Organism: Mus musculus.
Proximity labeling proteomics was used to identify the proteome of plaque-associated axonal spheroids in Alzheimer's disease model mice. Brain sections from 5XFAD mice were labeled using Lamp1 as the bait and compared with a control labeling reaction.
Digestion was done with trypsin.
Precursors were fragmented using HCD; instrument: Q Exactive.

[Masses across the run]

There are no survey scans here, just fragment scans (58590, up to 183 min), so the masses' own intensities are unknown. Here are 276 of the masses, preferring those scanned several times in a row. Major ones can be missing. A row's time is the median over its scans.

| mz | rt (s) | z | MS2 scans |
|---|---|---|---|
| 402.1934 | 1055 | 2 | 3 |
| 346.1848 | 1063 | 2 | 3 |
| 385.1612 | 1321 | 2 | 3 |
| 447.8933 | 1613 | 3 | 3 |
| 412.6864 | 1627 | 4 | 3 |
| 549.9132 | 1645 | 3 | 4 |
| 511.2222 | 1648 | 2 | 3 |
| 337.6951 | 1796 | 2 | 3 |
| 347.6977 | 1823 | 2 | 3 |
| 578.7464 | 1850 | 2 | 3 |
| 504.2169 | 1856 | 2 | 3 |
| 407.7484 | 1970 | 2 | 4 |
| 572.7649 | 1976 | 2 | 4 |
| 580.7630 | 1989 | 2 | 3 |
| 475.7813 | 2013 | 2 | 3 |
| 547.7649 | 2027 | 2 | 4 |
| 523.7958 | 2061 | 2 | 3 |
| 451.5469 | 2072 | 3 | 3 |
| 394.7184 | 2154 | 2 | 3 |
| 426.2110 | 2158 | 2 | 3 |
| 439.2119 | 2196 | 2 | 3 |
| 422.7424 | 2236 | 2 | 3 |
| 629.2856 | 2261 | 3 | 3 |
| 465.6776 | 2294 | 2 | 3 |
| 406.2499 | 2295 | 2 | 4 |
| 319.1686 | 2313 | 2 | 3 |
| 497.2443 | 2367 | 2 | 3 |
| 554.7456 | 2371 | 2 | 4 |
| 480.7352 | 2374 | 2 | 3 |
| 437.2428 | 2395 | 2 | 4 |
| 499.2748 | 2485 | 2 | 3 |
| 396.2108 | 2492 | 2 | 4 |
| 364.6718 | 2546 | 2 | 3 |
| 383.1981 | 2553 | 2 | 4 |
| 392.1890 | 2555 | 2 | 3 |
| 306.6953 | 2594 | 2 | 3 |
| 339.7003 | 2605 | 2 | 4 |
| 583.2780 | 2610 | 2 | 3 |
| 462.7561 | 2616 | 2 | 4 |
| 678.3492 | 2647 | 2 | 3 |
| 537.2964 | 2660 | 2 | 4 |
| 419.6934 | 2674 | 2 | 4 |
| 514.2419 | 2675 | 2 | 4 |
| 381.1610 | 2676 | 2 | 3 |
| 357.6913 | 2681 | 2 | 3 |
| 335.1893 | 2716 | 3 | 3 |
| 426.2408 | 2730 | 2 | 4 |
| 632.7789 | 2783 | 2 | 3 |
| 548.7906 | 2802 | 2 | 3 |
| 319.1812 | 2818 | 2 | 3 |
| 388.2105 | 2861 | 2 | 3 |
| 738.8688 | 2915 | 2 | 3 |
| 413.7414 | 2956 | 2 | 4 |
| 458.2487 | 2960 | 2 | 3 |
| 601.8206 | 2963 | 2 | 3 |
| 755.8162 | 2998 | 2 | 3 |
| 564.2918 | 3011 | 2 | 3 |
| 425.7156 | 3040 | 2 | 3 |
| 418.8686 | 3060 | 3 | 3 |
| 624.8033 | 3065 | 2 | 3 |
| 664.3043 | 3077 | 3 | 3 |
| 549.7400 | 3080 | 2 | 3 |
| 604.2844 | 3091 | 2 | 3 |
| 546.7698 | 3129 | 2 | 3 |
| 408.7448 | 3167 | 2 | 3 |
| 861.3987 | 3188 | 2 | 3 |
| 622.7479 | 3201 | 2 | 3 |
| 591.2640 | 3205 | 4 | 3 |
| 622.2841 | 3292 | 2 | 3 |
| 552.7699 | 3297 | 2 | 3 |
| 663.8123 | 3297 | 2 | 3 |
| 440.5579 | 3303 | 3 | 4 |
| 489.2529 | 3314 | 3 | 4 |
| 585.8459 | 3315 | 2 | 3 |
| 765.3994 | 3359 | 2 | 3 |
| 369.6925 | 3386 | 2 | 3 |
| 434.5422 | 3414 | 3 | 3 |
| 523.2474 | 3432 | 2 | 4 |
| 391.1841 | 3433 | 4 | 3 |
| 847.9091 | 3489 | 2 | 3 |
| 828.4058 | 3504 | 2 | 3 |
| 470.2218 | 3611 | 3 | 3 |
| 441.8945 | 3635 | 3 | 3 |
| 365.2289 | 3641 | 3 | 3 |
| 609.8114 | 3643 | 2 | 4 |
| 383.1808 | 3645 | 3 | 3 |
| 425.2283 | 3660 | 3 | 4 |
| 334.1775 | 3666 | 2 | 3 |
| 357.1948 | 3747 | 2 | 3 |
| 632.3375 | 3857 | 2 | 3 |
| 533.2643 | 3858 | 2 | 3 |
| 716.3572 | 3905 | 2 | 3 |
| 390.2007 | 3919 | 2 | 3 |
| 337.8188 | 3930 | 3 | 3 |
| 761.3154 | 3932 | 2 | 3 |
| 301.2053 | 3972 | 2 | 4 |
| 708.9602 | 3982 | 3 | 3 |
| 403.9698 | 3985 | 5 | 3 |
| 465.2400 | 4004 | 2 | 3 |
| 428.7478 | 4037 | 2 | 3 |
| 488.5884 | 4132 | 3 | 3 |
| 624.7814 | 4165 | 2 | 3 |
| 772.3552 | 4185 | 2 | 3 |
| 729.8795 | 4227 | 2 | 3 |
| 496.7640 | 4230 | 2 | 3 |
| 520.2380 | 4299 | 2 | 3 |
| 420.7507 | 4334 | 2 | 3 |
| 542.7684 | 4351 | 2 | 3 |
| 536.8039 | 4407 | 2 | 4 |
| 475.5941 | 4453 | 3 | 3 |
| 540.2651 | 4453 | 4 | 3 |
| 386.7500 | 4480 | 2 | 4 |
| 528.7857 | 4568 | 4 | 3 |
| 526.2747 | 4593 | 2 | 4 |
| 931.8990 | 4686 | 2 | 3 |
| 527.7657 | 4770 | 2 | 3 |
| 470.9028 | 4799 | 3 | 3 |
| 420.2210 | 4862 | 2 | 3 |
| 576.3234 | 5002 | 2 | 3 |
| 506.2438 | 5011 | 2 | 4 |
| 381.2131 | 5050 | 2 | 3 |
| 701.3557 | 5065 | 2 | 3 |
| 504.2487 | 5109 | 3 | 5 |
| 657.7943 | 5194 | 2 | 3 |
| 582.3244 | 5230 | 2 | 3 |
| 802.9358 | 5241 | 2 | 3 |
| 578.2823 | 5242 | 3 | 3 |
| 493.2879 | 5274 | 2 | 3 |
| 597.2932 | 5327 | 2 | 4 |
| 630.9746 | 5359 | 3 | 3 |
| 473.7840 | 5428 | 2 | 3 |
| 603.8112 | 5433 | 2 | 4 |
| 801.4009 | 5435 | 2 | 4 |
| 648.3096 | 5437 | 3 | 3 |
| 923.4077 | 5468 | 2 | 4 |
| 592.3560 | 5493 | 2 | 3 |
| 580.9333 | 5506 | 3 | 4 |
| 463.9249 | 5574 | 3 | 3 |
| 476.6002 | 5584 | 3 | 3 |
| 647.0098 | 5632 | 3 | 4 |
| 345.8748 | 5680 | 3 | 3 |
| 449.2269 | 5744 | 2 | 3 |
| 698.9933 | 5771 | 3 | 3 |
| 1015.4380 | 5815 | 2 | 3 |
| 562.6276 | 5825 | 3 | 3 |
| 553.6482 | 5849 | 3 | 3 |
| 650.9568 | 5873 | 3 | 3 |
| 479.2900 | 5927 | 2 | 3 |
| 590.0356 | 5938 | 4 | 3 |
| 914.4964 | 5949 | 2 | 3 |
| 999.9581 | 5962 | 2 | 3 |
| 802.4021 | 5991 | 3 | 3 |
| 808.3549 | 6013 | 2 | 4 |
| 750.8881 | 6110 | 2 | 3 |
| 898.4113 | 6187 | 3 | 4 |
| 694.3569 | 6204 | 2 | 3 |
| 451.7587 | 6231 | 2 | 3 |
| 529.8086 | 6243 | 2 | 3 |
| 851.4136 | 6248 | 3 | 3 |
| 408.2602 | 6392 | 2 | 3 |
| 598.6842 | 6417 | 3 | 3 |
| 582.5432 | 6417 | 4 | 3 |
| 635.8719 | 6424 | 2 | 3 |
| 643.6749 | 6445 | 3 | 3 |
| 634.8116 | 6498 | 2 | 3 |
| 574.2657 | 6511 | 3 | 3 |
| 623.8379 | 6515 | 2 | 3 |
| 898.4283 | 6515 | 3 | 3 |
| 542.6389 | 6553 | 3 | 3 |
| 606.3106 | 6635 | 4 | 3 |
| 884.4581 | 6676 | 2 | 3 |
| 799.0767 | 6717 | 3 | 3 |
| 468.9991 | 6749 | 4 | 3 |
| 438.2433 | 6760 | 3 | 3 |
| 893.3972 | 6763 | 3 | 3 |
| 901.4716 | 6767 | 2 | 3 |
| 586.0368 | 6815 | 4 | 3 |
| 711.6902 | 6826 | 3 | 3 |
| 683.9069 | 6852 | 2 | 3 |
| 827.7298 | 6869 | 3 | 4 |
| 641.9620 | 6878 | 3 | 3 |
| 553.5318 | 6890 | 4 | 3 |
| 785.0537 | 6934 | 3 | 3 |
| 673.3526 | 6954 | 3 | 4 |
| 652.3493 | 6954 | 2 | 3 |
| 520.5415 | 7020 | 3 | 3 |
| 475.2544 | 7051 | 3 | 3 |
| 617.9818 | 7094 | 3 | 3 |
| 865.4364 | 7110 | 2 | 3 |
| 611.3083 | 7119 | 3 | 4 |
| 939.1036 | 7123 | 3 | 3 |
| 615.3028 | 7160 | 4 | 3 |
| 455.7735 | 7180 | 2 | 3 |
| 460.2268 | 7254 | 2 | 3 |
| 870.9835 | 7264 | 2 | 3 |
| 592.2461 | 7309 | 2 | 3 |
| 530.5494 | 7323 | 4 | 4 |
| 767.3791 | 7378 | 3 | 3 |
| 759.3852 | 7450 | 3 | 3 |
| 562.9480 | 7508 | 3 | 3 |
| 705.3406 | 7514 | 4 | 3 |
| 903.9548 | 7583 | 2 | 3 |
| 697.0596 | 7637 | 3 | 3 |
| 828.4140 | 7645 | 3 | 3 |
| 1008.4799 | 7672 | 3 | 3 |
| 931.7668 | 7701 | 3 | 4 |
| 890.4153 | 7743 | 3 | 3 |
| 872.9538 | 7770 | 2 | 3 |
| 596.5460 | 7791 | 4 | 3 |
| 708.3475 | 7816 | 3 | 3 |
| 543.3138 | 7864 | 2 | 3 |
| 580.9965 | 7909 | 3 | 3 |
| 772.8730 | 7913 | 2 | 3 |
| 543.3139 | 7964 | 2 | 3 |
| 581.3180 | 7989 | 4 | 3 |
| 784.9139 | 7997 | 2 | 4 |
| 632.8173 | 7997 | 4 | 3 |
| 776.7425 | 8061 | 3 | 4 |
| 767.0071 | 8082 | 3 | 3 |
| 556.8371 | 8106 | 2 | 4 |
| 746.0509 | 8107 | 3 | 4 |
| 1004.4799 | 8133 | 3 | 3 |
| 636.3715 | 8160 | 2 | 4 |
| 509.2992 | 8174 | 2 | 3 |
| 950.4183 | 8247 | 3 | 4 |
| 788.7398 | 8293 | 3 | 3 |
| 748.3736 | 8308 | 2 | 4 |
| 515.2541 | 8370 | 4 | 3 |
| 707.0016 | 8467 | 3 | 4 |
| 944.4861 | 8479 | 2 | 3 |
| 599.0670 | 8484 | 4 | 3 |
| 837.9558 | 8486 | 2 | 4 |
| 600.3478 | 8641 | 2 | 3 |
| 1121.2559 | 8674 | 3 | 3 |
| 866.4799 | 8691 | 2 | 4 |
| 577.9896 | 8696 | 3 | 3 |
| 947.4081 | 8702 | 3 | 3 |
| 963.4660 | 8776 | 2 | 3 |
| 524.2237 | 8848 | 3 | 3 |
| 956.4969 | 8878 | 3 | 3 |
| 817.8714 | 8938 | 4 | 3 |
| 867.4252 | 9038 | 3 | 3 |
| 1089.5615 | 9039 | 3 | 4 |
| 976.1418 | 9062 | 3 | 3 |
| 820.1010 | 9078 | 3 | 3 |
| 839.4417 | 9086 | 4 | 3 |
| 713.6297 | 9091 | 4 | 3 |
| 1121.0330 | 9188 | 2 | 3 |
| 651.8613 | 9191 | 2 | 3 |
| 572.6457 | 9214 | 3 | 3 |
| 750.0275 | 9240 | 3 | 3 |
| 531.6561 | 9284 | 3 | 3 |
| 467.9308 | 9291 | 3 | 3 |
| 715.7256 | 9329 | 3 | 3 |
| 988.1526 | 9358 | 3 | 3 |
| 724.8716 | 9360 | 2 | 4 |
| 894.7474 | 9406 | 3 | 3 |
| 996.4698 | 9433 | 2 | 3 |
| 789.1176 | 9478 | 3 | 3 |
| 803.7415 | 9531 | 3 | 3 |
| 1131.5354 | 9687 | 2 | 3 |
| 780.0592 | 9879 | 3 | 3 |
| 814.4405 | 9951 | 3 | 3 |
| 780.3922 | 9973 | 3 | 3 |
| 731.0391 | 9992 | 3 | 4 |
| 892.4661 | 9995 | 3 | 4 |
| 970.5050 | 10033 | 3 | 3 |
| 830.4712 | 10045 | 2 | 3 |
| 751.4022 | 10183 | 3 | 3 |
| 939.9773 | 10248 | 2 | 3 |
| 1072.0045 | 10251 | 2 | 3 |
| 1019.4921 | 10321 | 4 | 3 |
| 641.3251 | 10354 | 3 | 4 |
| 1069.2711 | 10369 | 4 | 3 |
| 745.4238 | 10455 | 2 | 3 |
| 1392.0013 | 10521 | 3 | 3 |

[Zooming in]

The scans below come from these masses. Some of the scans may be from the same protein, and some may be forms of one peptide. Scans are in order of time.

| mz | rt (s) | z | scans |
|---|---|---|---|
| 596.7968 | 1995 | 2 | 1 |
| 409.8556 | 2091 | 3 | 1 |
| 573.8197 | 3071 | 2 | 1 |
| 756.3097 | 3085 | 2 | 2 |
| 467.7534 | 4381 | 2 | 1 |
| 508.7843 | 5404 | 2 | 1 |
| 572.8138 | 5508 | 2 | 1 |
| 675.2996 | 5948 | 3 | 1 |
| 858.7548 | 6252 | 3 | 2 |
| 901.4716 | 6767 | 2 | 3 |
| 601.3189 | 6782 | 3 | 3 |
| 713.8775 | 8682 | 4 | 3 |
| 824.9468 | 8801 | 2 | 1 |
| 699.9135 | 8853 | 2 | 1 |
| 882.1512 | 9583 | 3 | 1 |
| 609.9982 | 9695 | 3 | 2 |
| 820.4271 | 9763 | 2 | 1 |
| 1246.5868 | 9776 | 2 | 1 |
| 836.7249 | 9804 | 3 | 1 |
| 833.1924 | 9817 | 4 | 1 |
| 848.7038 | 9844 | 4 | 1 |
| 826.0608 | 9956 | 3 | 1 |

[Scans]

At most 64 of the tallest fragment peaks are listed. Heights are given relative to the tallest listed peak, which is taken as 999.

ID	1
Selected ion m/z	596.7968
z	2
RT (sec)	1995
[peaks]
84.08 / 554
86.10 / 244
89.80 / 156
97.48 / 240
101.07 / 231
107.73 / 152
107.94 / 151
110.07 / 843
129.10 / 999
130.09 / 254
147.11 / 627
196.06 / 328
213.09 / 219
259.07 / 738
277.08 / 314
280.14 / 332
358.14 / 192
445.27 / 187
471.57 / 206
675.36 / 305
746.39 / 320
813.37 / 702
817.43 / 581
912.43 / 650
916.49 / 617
Interpretation: EM[Oxidation]VAAGDN[Deamidated]KIK
Confidence in the match: 0.90
Ion assignments:
129.10 y1-H2O
259.07 b2-H2O
147.11 y1
916.49 y9
817.43 y8
84.08 imm. K-NH3
746.39 y7
277.08 b2
675.36 y6
130.09 y1-NH3
86.10 imm. L/I
213.09 b2-CH4SO
358.14 b3-H2O

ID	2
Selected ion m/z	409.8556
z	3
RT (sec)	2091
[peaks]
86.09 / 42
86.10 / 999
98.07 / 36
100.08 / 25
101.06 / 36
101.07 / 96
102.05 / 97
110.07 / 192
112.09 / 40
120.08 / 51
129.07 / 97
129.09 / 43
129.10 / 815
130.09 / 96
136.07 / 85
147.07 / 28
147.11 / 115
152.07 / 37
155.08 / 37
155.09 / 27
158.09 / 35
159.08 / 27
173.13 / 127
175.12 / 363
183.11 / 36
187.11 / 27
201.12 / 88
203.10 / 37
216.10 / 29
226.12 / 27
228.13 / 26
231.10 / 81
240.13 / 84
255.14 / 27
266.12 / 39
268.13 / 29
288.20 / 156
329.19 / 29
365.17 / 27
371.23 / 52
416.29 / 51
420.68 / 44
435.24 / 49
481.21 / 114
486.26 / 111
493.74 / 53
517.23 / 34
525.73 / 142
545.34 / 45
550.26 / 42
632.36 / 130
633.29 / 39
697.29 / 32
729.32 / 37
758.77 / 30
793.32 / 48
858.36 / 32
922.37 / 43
Interpretation: LKEC[Carbamidomethyl]M[Oxidation]DM[Oxidation]LR
Confidence in the match: 0.98
Ion assignments:
86.10 imm. L/I
175.12 y1
288.20 y2
102.05 imm. E
435.24 y3
793.32 b6
922.37 y7-CH4SO
550.26 y4
112.09 imm. R-NH3
729.32 b6-CH4SO
158.09 y1-NH3
697.29 y5

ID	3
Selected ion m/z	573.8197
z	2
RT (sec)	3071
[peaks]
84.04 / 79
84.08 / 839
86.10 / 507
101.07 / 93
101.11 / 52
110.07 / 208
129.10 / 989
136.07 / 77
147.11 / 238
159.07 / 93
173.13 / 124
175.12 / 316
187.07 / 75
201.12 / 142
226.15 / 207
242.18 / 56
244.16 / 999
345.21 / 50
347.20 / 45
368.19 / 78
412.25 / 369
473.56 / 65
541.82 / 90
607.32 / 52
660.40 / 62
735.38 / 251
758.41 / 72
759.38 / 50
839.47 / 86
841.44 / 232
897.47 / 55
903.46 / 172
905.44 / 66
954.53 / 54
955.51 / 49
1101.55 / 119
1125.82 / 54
Interpretation: KLM[Oxidation]AFQPAPK
Confidence in the match: 0.99
Ion assignments:
244.16 y2
129.10 y1-H2O
84.08 imm. K-NH3
86.10 imm. L/I
412.25 y4
735.38 b6
147.11 y1
841.44 y8-CH4SO
226.15 y2-H2O
903.46 b8
101.07 imm. Q
541.82 prec-CH4SO 2+
839.47 b8-CH4SO
84.04 imm. Q-NH3
368.19 b6 2+
758.41 y7
905.44 y8
242.18 b2
954.53 y9-CH4SO
101.11 a1
607.32 b5

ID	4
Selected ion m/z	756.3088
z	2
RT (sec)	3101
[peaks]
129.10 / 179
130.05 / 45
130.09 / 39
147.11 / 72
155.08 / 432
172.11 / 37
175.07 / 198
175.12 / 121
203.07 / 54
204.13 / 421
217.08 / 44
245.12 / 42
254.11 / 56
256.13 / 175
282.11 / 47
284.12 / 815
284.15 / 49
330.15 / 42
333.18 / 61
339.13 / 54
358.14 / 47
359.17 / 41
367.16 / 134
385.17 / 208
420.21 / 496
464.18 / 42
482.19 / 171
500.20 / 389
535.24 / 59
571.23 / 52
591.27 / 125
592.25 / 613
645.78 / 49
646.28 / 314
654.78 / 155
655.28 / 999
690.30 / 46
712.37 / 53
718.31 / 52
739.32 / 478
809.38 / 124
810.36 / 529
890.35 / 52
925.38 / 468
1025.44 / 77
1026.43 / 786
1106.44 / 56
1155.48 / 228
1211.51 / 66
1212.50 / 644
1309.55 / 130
Interpretation: DSPGETDAFGN[Deamidated]SEGK
Confidence in the match: 0.99
Ion assignments:
655.28 y13 2+
284.12 int(PGE)
1026.43 y10
1212.50 y12
592.25 y6
810.36 y8
420.21 y4
739.32 y7
925.38 y9
155.08 int(PG)
204.13 y2
500.20 int(PGETD)
646.28 y13-H2O 2+
1155.48 y11
385.17 int(PGET)
175.07 a2
129.10 y1-H2O
1309.55 y13
147.11 y1
333.18 y3
535.24 y5
339.13 b4-H2O
203.07 b2
571.23 int(PGETDA)
282.11 b3-H2O
217.08 int(TD)
130.09 y1-NH3

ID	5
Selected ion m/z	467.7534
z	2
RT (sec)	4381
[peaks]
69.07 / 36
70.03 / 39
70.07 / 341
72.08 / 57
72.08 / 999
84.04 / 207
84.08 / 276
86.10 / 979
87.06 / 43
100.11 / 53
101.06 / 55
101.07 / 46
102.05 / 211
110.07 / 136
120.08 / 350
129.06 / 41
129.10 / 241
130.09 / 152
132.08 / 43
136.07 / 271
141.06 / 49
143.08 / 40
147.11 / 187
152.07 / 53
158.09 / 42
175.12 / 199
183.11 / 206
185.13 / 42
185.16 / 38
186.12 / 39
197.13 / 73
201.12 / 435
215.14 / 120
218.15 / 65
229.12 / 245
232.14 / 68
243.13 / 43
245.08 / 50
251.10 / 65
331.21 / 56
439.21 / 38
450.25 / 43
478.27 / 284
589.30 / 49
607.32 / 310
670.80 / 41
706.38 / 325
Interpretation: EVVEFVGR
Confidence in the match: 0.99
Ion assignments:
72.08 imm. V
201.12 a2
120.08 imm. F
706.38 y6
607.32 y5
478.27 y4
229.12 b2
102.05 a1
84.04 imm. E-H2O
175.12 y1
232.14 y2
331.21 y3
589.30 y5-H2O
158.09 y1-NH3
439.21 b4-H2O

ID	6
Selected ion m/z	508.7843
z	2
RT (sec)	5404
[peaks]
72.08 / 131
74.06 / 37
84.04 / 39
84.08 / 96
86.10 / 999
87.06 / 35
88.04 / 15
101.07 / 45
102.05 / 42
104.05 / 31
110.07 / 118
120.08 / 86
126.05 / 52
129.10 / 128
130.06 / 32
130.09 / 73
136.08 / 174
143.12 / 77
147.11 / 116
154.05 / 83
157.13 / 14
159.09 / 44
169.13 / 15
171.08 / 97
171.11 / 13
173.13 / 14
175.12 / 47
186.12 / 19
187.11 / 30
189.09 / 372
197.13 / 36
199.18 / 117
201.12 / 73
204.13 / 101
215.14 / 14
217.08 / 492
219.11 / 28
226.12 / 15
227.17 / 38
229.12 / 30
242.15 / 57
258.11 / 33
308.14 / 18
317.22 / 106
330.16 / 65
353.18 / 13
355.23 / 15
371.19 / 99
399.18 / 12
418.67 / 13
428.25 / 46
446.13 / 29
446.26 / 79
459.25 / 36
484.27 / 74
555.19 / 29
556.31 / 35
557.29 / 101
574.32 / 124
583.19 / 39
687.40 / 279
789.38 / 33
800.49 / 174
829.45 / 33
Interpretation: SEILQELGK
Confidence in the match: 0.99
Ion assignments:
86.10 imm. L/I
217.08 b2
189.09 a2
687.40 y6
800.49 y7
129.10 y1-H2O
574.32 y5
199.18 int(IL-CO)
147.11 y1
317.22 y3
204.13 y2
557.29 y5-NH3
371.19 int(LQE)
84.08 imm. K-NH3
446.26 y4
143.12 int(LG-CO)
484.27 int(EILQ)
130.09 y1-NH3
330.16 b3
242.15 int(LQ)
428.25 y4-H2O
101.07 imm. Q
102.05 imm. E
84.04 imm. E-H2O
227.17 int(IL)
556.31 y5-H2O
258.11 int(QE)
187.11 y2-NH3
186.12 y2-H2O
355.23 int(ILQ)
171.11 int(LG)
353.18 int(LQE-H2O)

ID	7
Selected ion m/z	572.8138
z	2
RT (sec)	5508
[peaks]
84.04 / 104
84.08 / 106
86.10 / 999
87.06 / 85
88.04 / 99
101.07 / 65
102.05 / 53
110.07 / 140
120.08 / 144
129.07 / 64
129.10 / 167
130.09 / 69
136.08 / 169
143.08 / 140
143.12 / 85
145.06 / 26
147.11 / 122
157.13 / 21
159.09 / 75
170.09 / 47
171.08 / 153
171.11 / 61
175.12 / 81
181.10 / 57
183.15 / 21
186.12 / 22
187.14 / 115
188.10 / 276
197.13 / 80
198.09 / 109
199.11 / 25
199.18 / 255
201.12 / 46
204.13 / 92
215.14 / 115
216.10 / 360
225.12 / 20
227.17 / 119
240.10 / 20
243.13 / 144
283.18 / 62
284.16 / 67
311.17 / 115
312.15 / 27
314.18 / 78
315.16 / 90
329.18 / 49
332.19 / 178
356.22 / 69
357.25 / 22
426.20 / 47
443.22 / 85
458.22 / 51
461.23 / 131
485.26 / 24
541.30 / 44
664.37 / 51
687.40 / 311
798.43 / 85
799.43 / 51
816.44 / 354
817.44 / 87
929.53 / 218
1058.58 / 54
Interpretation: NTLEILEQGK
Confidence in the match: 0.99
Ion assignments:
86.10 imm. L/I
216.10 b2
816.44 y7
687.40 y6
188.10 a2
199.18 int(IL-CO)
929.53 y8
332.19 y3
129.10 y1-H2O
243.13 int(LE)
461.23 y4
147.11 y1
227.17 int(IL)
311.17 b3-H2O
215.14 int(TL)
187.14 int(TL-CO)
198.09 b2-H2O
84.08 imm. K-NH3
84.04 imm. E-H2O
204.13 y2
315.16 y3-NH3
87.06 a1
798.43 y7-H2O
443.22 y4-H2O
197.13 int(TL-H2O)
314.18 y3-H2O
356.22 int(LEI)
130.09 y1-NH3
101.07 imm. Q
102.05 imm. E
458.22 b4
329.18 b3
312.15 b3-NH3
485.26 int(EILE)
186.12 y2-H2O
225.12 int(LE-H2O)

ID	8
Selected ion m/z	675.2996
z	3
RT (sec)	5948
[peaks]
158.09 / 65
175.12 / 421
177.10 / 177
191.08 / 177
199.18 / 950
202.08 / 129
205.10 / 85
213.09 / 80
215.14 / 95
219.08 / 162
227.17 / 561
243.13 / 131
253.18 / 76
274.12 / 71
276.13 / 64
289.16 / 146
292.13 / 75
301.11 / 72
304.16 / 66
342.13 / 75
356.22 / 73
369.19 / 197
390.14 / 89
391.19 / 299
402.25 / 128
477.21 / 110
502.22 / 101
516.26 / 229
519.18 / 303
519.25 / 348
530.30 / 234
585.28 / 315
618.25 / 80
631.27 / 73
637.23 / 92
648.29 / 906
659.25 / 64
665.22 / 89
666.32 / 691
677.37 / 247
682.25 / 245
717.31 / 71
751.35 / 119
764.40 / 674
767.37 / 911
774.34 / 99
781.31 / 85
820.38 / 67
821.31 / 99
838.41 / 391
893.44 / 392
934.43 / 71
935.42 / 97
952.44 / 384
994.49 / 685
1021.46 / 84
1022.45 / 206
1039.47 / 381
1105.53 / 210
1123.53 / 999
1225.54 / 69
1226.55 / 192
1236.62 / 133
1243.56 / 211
Interpretation: M[Oxidation]AGNEYVGFSNATFQSER
Confidence in the match: 0.99
Ion assignments:
767.37 y6
666.32 y5
175.12 y1
952.44 y8
1039.47 y9
519.25 y4
519.18 b5
391.19 y3
682.25 b6
1243.56 y11
1022.45 y9-NH3
1226.55 y11-NH3
177.10 int(GF-CO)
191.08 a2
219.08 b2
202.08 int(SN)
502.22 y4-NH3
774.34 b8-CH4SO
821.31 b8-NH3
935.42 y8-NH3
665.22 b6-NH3
390.14 b4
205.10 int(GF)
1021.46 y9-H2O
618.25 b6-CH4SO
292.13 int(GFS)
301.11 int(GNE)
934.43 y8-H2O
717.31 b7-CH4SO
274.12 int(GFS-H2O)
820.38 y7-H2O
304.16 y2
158.09 y1-NH3
276.13 int(FQ)
Probably mixed in: LLETESFQLNR, charge 2, m/z 675.36; its peaks: b2 227.17, y2 289.16, b3 356.22, y3 402.25, y4 530.30, y5 677.37, y6 764.40, y7 893.44, y8 994.49, y9 1123.53, y10 1236.62

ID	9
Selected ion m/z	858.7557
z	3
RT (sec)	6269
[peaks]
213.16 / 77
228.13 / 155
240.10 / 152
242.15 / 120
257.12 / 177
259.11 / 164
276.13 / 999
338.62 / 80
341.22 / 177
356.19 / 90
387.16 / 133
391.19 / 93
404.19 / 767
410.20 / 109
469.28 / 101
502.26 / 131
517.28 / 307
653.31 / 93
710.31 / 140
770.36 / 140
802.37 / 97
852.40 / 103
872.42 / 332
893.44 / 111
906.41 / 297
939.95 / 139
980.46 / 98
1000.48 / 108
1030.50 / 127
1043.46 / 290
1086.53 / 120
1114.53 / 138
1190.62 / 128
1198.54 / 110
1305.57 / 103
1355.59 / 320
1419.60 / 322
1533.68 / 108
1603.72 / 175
Interpretation: FQQLVQQVALGTM[Oxidation]AHC[Carbamidomethyl]QNLTDR
Confidence in the match: 0.90
Ion assignments:
276.13 b2
404.19 b3
1419.60 y12
517.28 b4
906.41 y7
1043.46 y8
341.22 int(QLV)
257.12 int(QQ)
1603.72 y14
259.11 b2-NH3
228.13 int(VQ)
710.31 y12 2+
387.16 b3-NH3
242.15 int(QL)
469.28 int(QQLV)
802.37 y14 2+
391.19 y3
356.19 int(VQQ)
213.16 int(LV)

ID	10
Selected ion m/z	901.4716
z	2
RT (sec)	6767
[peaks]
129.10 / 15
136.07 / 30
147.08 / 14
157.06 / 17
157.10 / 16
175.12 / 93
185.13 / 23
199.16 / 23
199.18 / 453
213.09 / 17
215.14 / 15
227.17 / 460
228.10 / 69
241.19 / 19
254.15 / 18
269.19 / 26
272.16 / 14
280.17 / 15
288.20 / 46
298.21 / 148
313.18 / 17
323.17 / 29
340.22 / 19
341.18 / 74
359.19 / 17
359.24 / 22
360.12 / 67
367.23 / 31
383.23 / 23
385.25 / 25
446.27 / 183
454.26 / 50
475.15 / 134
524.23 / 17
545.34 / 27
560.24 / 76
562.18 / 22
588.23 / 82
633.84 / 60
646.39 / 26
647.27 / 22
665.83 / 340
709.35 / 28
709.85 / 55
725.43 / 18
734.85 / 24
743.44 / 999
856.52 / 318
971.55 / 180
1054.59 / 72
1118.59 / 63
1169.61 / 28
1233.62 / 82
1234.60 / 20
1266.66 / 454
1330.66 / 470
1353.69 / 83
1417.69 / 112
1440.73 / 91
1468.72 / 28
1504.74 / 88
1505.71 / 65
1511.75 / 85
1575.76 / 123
Interpretation: IIASSPDM[Oxidation]DLPTVSALR
Confidence in the match: 0.99
Ion assignments:
743.44 y7
1330.66 y12
227.17 b2
1266.66 y12-CH4SO
199.18 a2
665.83 y12 2+
856.52 y8
446.27 y4
971.55 y9
298.21 b3
475.15 int(PDM[Oxidation]D)
1575.76 y15
1417.69 y13
175.12 y1
1440.73 y14-CH4SO
1353.69 y13-CH4SO
588.23 int(PDM[Oxidation]DL)
1233.62 y11
1054.59 y10-CH4SO
360.12 int(PDM[Oxidation])
1118.59 y10
633.84 y12-CH4SO 2+
454.26 b5-H2O
288.20 y2
367.23 b4-H2O
709.35 y13 2+
1169.61 y11-CH4SO
545.34 y5
646.39 y6
385.25 b4
185.13 int(IA)
359.24 y3
254.15 int(IAS-H2O)
725.43 y7-H2O
213.09 int(PD)
359.19 int(IASS)
272.16 int(IAS)

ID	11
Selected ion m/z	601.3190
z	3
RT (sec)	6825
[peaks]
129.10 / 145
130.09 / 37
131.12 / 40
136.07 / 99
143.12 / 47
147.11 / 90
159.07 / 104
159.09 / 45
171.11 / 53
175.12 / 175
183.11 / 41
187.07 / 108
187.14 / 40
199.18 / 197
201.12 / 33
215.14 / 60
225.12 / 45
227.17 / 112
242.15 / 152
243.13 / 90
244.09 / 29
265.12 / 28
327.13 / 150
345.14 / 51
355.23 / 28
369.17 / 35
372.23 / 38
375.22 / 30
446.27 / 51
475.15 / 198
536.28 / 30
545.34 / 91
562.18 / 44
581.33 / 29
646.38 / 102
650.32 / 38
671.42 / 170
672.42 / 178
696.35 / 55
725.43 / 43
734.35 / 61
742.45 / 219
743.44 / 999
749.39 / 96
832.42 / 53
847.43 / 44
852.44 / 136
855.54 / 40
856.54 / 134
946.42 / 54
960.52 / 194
Same neutral mass as scan 10, in a different charge state. Shared peaks include that scan's b2, y1, y4, y5, y6 and y7.
Interpretation: IIASSPDM[Oxidation]DLPTVSALR
Confidence in the match: 0.90
Ion assignments:
743.44 y7
475.15 int(PDM[Oxidation]D)
199.18 a2
175.12 y1
227.17 b2
646.38 y6
545.34 y5
946.42 b9
446.27 y4
725.43 y7-H2O
372.23 y7 2+

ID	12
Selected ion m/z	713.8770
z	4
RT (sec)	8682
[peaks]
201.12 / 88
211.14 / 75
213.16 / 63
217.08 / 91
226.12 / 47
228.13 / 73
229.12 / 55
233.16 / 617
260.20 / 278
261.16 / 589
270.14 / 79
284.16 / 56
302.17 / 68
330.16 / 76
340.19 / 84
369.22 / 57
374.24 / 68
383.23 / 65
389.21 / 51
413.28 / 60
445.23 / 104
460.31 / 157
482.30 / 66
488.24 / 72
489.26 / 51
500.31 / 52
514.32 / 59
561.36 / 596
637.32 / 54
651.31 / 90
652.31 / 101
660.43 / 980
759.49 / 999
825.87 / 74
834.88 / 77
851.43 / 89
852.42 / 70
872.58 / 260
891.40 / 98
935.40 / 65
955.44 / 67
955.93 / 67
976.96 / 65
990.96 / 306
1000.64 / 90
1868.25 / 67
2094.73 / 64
Interpretation: LFLNEDDKPHNPM[Oxidation]VN[Deamidated]AGAIVVTSLIK
Confidence in the match: 0.30
Next best: LFLNEDDKPHN[Deamidated]PM[Oxidation]VNAGAIVVTSLIK - 0.30; LFLN[Deamidated]EDDKPHNPM[Oxidation]VNAGAIVVTSLIK - 0.20
Ion assignments, assuming the first:
759.49 y7
660.43 y6
233.16 a2
561.36 y5
261.16 b2
990.96 b18 2+
260.20 y2
872.58 y8
460.31 y4
891.40 b15 2+
1000.64 y10
201.12 int(VT)
228.13 int(LN)
488.24 b8 2+
374.24 b3
302.17 int(TSL)
955.44 b17 2+
213.16 int(IV)
413.28 int(IVVT)
284.16 int(TSL-H2O)

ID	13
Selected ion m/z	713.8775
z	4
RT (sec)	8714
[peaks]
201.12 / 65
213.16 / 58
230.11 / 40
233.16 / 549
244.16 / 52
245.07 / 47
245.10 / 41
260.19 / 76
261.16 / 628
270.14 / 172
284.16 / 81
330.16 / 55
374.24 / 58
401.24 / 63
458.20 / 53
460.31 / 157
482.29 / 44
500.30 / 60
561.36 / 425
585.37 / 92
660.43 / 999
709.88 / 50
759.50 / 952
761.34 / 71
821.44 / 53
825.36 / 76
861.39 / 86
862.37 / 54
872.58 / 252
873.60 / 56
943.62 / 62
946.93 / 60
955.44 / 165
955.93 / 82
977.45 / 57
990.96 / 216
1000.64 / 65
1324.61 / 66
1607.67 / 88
Interpretation: LFLNEDDKPHN[Deamidated]PM[Oxidation]VNAGAIVVTSLIK
Confidence in the match: 0.40
Next best: LFLN[Deamidated]EDDKPHNPM[Oxidation]VNAGAIVVTSLIK - 0.40; LFLNEDDKPHNPM[Oxidation]VN[Deamidated]AGAIVVTSLIK - 0.05
Ion assignments, assuming the first:
660.43 y6
759.50 y7
261.16 b2
233.16 a2
561.36 y5
872.58 y8
990.96 b18 2+
955.44 b17 2+
460.31 y4
260.19 y2
1324.61 b11
201.12 int(VT)
1000.64 y10
401.24 int(VTSL)
943.62 y9
946.93 b17-NH3 2+
374.24 b3
213.16 int(IV)
458.20 int(PM[Oxidation]VN)
245.10 int(PM[Oxidation])

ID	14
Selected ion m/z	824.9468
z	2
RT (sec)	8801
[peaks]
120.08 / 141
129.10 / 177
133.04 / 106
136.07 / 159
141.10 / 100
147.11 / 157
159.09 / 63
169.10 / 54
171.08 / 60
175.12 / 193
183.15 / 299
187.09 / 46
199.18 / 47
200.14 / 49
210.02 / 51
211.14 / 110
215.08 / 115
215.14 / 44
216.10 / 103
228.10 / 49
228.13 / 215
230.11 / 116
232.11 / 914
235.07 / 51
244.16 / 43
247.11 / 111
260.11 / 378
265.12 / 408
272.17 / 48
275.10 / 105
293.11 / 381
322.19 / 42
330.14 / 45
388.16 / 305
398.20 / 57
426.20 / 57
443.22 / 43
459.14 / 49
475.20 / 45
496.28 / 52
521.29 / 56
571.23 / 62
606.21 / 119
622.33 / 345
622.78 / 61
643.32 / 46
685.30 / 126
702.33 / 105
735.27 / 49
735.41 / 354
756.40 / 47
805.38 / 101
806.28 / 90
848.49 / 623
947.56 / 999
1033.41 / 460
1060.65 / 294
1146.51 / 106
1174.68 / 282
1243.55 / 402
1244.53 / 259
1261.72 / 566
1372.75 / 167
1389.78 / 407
Interpretation: C[Carbamidomethyl]VQSNIVLLTQAFR
Confidence in the match: 0.99
Ion assignments:
947.56 y8
232.11 a2
848.49 y7
1261.72 y11
1389.78 y12
260.11 b2
735.41 y6
622.33 y5
388.16 b3
1060.65 y9
1174.68 y10
228.13 int(VQ)
175.12 y1
1372.75 y12-NH3
120.08 imm. F
685.30 b6-NH3
230.11 int(TQ)
133.04 a1
702.33 b6
216.10 int(QS)
571.23 b5-H2O
521.29 y4
200.14 int(VQ-CO)
330.14 int(QSN)
475.20 b4
215.14 int(LT)
443.22 int(QSNI)
322.19 y2

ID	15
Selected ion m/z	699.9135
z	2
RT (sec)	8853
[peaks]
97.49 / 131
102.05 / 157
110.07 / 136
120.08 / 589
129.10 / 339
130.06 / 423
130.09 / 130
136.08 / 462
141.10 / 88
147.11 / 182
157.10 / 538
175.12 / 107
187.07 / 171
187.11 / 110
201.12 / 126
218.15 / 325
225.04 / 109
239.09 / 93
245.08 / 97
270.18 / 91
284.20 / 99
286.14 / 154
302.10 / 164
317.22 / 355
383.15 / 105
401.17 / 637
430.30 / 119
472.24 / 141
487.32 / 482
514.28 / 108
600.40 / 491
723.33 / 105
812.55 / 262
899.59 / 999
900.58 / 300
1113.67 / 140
Interpretation: VGEDVSLVLGIVAK
Confidence in the match: 0.99
Ion assignments:
899.59 y9
401.17 b4
157.10 b2
600.40 y6
487.32 y5
317.22 y3
129.10 a2
218.15 y2
812.55 y8
147.11 y1
187.07 int(GE)
302.10 int(GED)
102.05 imm. E
286.14 b3
1113.67 y11
130.09 y1-NH3
201.12 y2-NH3
430.30 y4
187.11 int(VS)
383.15 b4-H2O
284.20 int(LGI)
245.08 int(ED)
270.18 int(VLG)

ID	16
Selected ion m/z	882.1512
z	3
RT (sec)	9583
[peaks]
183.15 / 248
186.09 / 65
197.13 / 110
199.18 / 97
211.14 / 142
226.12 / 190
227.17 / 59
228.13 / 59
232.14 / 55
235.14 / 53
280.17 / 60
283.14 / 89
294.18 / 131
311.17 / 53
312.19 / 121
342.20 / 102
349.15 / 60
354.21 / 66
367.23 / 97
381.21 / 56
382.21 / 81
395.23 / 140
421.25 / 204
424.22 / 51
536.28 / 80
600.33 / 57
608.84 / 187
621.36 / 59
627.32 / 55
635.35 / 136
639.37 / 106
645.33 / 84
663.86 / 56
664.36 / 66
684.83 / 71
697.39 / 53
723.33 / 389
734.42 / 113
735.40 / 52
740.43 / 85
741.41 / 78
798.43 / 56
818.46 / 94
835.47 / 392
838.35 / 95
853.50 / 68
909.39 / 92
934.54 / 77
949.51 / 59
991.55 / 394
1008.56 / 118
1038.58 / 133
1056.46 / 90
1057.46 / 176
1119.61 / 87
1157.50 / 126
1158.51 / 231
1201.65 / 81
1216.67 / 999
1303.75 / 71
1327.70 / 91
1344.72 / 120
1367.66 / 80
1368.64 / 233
Interpretation: LLDPSITLGQYVQPQGVTVVDFVR
Confidence in the match: 0.99
Ion assignments:
1216.67 y11
991.55 y9
835.47 y7
421.25 y3
226.12 int(QP)
608.84 y11 2+
635.35 y5
1038.58 b10
1344.72 y12
734.42 y6
639.37 b6
342.20 b3
199.18 a2
1327.70 y12-NH3
283.14 int(PQG)
1119.61 y10
1201.65 b11
382.21 int(PQGV)
536.28 y4
934.54 y8
853.50 b8
664.36 y12-NH3 2+
186.09 int(GQ)
349.15 int(GQY)
227.17 b2
228.13 int(VQ)
621.36 b6-H2O
600.33 y11-NH3 2+
663.86 y12-H2O 2+

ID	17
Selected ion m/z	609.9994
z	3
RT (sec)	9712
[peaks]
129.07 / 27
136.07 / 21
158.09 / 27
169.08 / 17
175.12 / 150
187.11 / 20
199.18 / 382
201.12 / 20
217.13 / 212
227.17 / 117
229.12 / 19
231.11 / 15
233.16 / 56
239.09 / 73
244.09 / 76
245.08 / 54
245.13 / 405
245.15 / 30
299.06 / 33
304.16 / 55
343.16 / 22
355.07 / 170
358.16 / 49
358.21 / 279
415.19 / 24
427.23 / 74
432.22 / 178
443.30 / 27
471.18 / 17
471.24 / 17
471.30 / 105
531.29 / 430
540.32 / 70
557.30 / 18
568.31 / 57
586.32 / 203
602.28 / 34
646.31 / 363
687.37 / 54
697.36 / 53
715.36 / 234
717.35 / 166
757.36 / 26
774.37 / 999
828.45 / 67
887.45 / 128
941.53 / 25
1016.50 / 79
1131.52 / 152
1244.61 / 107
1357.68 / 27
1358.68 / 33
Interpretation: IIPFILDEIGADVQER
Confidence in the match: 0.99
Ion assignments:
774.37 y7
531.29 y4
245.13 int(PF)
199.18 a2
646.31 y5
358.21 int(IPF)
715.36 int(PFILDE)
217.13 int(PF-CO)
586.32 int(PFILD)
432.22 y3
717.35 y6
1131.52 y10
175.12 y1
887.45 y8
227.17 b2
1244.61 y11
471.30 b4
1016.50 y9
244.09 int(GAD)
304.16 y2
245.08 int(DE)
158.09 y1-NH3
129.07 int(GA)
443.30 a4
941.53 b8
415.19 y3-NH3
343.16 int(DVQ)
201.12 int(LD-CO)
229.12 int(LD)

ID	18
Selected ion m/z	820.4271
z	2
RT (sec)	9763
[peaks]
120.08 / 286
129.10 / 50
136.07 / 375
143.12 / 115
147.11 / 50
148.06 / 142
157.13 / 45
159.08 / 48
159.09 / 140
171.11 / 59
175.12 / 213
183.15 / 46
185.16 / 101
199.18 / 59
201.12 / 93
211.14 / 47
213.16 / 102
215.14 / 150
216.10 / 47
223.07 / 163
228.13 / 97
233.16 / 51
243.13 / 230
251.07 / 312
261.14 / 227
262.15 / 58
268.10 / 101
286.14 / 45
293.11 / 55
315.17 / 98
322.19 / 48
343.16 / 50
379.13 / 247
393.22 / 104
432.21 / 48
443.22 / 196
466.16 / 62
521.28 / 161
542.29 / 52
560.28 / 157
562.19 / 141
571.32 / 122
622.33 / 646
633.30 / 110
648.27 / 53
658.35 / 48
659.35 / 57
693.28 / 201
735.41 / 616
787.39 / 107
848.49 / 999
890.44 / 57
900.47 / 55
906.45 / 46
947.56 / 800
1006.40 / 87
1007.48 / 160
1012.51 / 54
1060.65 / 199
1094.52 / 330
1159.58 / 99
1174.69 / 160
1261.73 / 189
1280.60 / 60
Relative to scan 14, this peptide measures about 9.04 Da lighter. The peaks in common include scan 14's y4, y5, y6, y7, y8, y9, y10 and y11. Shifted by that mass: that scan's b2 to 251.07, b3 to 379.13, b4 to 466.16, b6 to 693.28.
Interpretation: C[Trioxidation]VQSNIVLLTQAFR
Confidence in the match: 0.85
Ion assignments:
848.49 y7
947.56 y8
622.33 y5
735.41 y6
251.07 b2
120.08 imm. F
379.13 b3
175.12 y1
693.28 b6
1060.65 y9
443.22 int(QSNI)
1261.73 y11
223.07 a2
521.28 y4
1174.69 y10
215.14 int(LT)
562.19 b5-H2O
393.22 y3
213.16 int(IV)
185.16 int(IV-CO)
315.17 int(VQS)
228.13 int(VQ)
466.16 b4
322.19 y2
216.10 int(QS)

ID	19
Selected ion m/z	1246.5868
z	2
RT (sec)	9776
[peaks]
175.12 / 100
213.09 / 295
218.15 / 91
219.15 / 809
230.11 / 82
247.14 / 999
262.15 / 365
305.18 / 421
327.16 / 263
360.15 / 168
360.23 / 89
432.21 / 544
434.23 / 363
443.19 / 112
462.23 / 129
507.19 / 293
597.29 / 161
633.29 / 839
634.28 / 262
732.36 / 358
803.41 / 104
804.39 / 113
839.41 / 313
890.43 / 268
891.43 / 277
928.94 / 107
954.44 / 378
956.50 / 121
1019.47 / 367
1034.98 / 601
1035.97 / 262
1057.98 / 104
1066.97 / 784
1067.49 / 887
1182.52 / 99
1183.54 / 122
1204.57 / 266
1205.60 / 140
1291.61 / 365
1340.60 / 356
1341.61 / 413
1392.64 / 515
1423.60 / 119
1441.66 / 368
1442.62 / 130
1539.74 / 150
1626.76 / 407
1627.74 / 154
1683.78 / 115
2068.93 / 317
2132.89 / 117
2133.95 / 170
Interpretation: FVIPDFM[Oxidation]SFTSHIDELYESAK
Confidence in the match: 0.99
Ion assignments:
247.14 b2
219.15 a2
1066.97 y18 2+
1034.98 y18-CH4SO 2+
1392.64 y12
305.18 y3
1626.76 y14
954.44 y8
1291.61 y11
434.23 y4
839.41 y7
213.09 int(PD)
507.19 int(PDFM[Oxidation])
1204.57 y10
360.15 int(PDF)
597.29 y5
1539.74 y13
1183.54 b10-H2O
1057.98 y18-H2O 2+
218.15 y2
360.23 b3

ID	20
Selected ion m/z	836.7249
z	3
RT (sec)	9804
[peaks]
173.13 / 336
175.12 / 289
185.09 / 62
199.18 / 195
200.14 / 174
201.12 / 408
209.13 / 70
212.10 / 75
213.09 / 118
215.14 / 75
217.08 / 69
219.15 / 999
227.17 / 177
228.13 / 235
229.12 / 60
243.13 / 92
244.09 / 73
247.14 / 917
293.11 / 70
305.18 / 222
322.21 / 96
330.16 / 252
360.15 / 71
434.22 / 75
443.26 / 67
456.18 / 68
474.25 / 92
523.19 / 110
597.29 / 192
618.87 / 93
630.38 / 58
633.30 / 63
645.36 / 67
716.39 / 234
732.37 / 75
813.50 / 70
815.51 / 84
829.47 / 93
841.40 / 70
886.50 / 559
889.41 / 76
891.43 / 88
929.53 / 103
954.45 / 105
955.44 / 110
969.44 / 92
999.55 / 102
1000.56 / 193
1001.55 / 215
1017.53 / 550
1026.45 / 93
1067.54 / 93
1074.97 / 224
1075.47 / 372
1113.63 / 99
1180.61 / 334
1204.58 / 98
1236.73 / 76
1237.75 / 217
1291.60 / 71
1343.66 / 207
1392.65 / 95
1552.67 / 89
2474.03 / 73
Against scan 19, this peptide measures about 15.99 Da heavier. Recurring here: scan 19's b2, y3, y4, y5, y8, y10, y11 and y12. Shifted by that mass, divided by the ion's charge: scan 19's y18 2+ to 1074.97.
Interpretation: FVIPDFM[Dioxidation]SFTSHIDELYESAK
Confidence in the match: 0.85
Ion assignments:
219.15 a2
247.14 b2
201.12 y2-NH3
1075.47 y18 2+ iso1
1074.97 y18 2+
305.18 y3
597.29 y5
200.14 y2-H2O
523.19 int(PDFM[Dioxidation])
954.45 y8
1204.58 y10
1392.65 y12
1067.54 y9
1026.45 y17 2+
969.44 b8
434.22 y4
360.15 int(PDF)
1291.60 y11

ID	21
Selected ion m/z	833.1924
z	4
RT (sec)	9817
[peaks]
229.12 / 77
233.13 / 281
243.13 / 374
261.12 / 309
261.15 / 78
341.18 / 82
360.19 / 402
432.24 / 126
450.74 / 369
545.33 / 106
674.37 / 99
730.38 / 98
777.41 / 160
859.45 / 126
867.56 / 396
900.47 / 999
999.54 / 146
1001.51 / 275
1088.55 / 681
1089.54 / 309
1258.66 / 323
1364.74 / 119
Interpretation: EIYPYVIQELRPTLNELGISTPEELGLDK
Confidence in the match: 0.90
Ion assignments:
900.47 y8
1088.55 y10
360.19 int(PYV)
243.13 b2
450.74 y8 2+
1258.66 y12
261.12 int(YP)
233.13 int(YP-CO)
1001.51 y9
432.24 y4
545.33 y5
674.37 y6
730.38 int(PYVIQE)
229.12 int(LD)

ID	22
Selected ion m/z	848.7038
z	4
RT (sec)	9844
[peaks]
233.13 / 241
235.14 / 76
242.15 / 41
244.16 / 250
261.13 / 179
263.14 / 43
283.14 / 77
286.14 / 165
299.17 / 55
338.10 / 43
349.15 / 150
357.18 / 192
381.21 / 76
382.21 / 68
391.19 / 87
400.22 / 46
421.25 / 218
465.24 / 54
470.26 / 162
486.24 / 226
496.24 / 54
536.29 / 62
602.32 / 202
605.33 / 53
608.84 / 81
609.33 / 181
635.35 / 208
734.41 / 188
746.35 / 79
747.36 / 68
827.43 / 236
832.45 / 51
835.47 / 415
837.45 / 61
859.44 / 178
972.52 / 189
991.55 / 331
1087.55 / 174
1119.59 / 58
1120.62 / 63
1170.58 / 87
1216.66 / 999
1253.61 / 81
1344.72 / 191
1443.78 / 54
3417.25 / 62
Interpretation: M[Oxidation]LPQPYLLDPSITLGQYVQPQGVTVVDFVR via the M+2 peak
Confidence in the match: 0.98
Ion assignments:
1216.66 y11
835.47 y7
991.55 y9
233.13 a2
486.24 b4
421.25 y3
635.35 y5
602.32 int(PYLLD)
1344.72 y12
972.52 b8
734.41 y6
261.13 b2
859.44 b7
1087.55 b9
349.15 int(GQY)
391.19 int(QYV)
608.84 y11 2+
1253.61 b11-H2O
746.35 b6
283.14 int(PQG)
235.14 int(YV-CO)
382.21 int(PQGV)
536.29 y4
299.17 int(LGQ)
1443.78 y13
400.22 int(TLGQ)
263.14 int(YV)

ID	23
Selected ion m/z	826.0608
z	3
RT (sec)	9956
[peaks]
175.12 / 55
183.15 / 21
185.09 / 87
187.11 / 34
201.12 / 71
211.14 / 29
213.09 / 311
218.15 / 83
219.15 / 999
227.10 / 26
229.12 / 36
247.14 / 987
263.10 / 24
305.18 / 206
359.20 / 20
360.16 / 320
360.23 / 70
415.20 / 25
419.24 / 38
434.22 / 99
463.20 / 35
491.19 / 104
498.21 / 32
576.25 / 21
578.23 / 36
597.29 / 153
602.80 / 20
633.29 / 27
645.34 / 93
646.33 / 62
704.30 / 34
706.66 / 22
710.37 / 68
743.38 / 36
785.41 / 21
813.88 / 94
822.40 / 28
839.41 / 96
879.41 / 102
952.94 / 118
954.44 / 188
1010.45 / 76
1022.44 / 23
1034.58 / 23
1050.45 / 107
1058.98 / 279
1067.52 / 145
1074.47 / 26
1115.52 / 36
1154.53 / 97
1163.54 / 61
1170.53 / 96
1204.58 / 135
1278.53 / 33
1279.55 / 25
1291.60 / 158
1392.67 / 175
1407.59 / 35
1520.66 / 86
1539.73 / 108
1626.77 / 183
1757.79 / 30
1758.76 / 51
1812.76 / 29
Relative to scan 19, this peptide measures about 16.00 Da lighter. Shared peaks include scan 19's y5, y7, y8, y10, y11, y12, y13 and y14. Shifted by that mass, divided by the ion's charge: that scan's y18 2+ to 1058.98.
Interpretation: FVIPDFMSFTSHIDELYESAK
Confidence in the match: 0.99
Ion assignments:
219.15 a2
247.14 b2
360.16 int(PDF)
213.09 int(PD)
1058.98 y18 2+
305.18 y3
954.44 y8
1626.77 y14
1392.67 y12
1291.60 y11
597.29 y5
1067.52 y9
1204.58 y10
952.94 y16 2+
1539.73 y13
1050.45 y18-NH3 2+
491.19 int(PDFM)
879.41 y15 2+
434.22 y4
839.41 y7
813.88 y14 2+
185.09 int(PD-CO)
218.15 y2
1010.45 y17 2+
201.12 y2-NH3
360.23 b3
710.37 y6
229.12 int(ID)
578.23 int(PDFMS)
1115.52 y19 2+
1757.79 y15
211.14 int(IP)
263.10 int(DF)
183.15 int(IP-CO)
602.80 y10 2+

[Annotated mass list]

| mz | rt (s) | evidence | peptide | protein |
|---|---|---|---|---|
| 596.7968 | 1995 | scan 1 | EM[Oxidation]VAAGDN[Deamidated]KIK | Gls |
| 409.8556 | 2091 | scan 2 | LKEC[Carbamidomethyl]M[Oxidation]DM[Oxidation]LR | Gls |
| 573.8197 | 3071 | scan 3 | KLM[Oxidation]AFQPAPK | Pycr2 |
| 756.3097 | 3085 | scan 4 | DSPGETDAFGN[Deamidated]SEGK | Gls |
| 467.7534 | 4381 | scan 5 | EVVEFVGR | Nlrx1 |
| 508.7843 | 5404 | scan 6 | SEILQELGK | Gls |
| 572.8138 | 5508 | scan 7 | NTLEILEQGK | Tstd3 |
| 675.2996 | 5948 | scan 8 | M[Oxidation]AGNEYVGFSNATFQSER | Gls |
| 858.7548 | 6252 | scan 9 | FQQLVQQVALGTM[Oxidation]AHC[Carbamidomethyl]QNLTDR | Tsfm |
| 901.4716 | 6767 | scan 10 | IIASSPDM[Oxidation]DLPTVSALR | Pycr2 |
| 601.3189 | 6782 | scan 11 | IIASSPDM[Oxidation]DLPTVSALR | Pycr2 |
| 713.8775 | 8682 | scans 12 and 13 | LFLNEDDKPHN[Deamidated]PM[Oxidation]VNAGAIVVTSLIK (site uncertain) | Gls |
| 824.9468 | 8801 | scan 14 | C[Carbamidomethyl]VQSNIVLLTQAFR | Gls |
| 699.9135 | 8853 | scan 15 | VGEDVSLVLGIVAK | Nlrx1 |
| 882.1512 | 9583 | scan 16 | LLDPSITLGQYVQPQGVTVVDFVR | Tsfm |
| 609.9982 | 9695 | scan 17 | IIPFILDEIGADVQER | Pycr2 |
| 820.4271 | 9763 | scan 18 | C[Trioxidation]VQSNIVLLTQAFR | Gls |
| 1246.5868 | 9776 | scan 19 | FVIPDFM[Oxidation]SFTSHIDELYESAK | Gls |
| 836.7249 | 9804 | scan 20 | FVIPDFM[Dioxidation]SFTSHIDELYESAK | Gls |
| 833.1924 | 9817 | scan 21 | EIYPYVIQELRPTLNELGISTPEELGLDK | Cox5a |
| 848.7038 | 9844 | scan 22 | M[Oxidation]LPQPYLLDPSITLGQYVQPQGVTVVDFVR via the M+2 peak | Tsfm |
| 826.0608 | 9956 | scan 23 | FVIPDFMSFTSHIDELYESAK | Gls |

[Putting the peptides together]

- Scans 1, 2, 4, 6, 8, 12, 13, 14, 18, 19, 20 and 23: 8 peptides of Glutaminase kidney isoform, mitochondrial (Gls, D3Z7P3). These scans cover residues 77-85, 112-137, 180-188, 208-221, 224-244, 326-351 and 370-387 of its 674 residues.
- Scans 3, 10, 11 and 17: 3 peptides of Pyrroline-5-carboxylate reductase 2 (Pycr2, Q922Q4). These scans cover residues 30-46, 74-89 and 107-116 of its 320 residues.
- Scans 5 and 15: 2 peptides of NLR family member X1 (Nlrx1, Q3TL44). These scans cover residues 521-542 of its 975 residues.
- Scans 9, 16 and 22: 3 peptides of Elongation factor Ts, mitochondrial (Tsfm, Q9CZR8). These scans cover residues 133-154 and 282-311 of its 324 residues.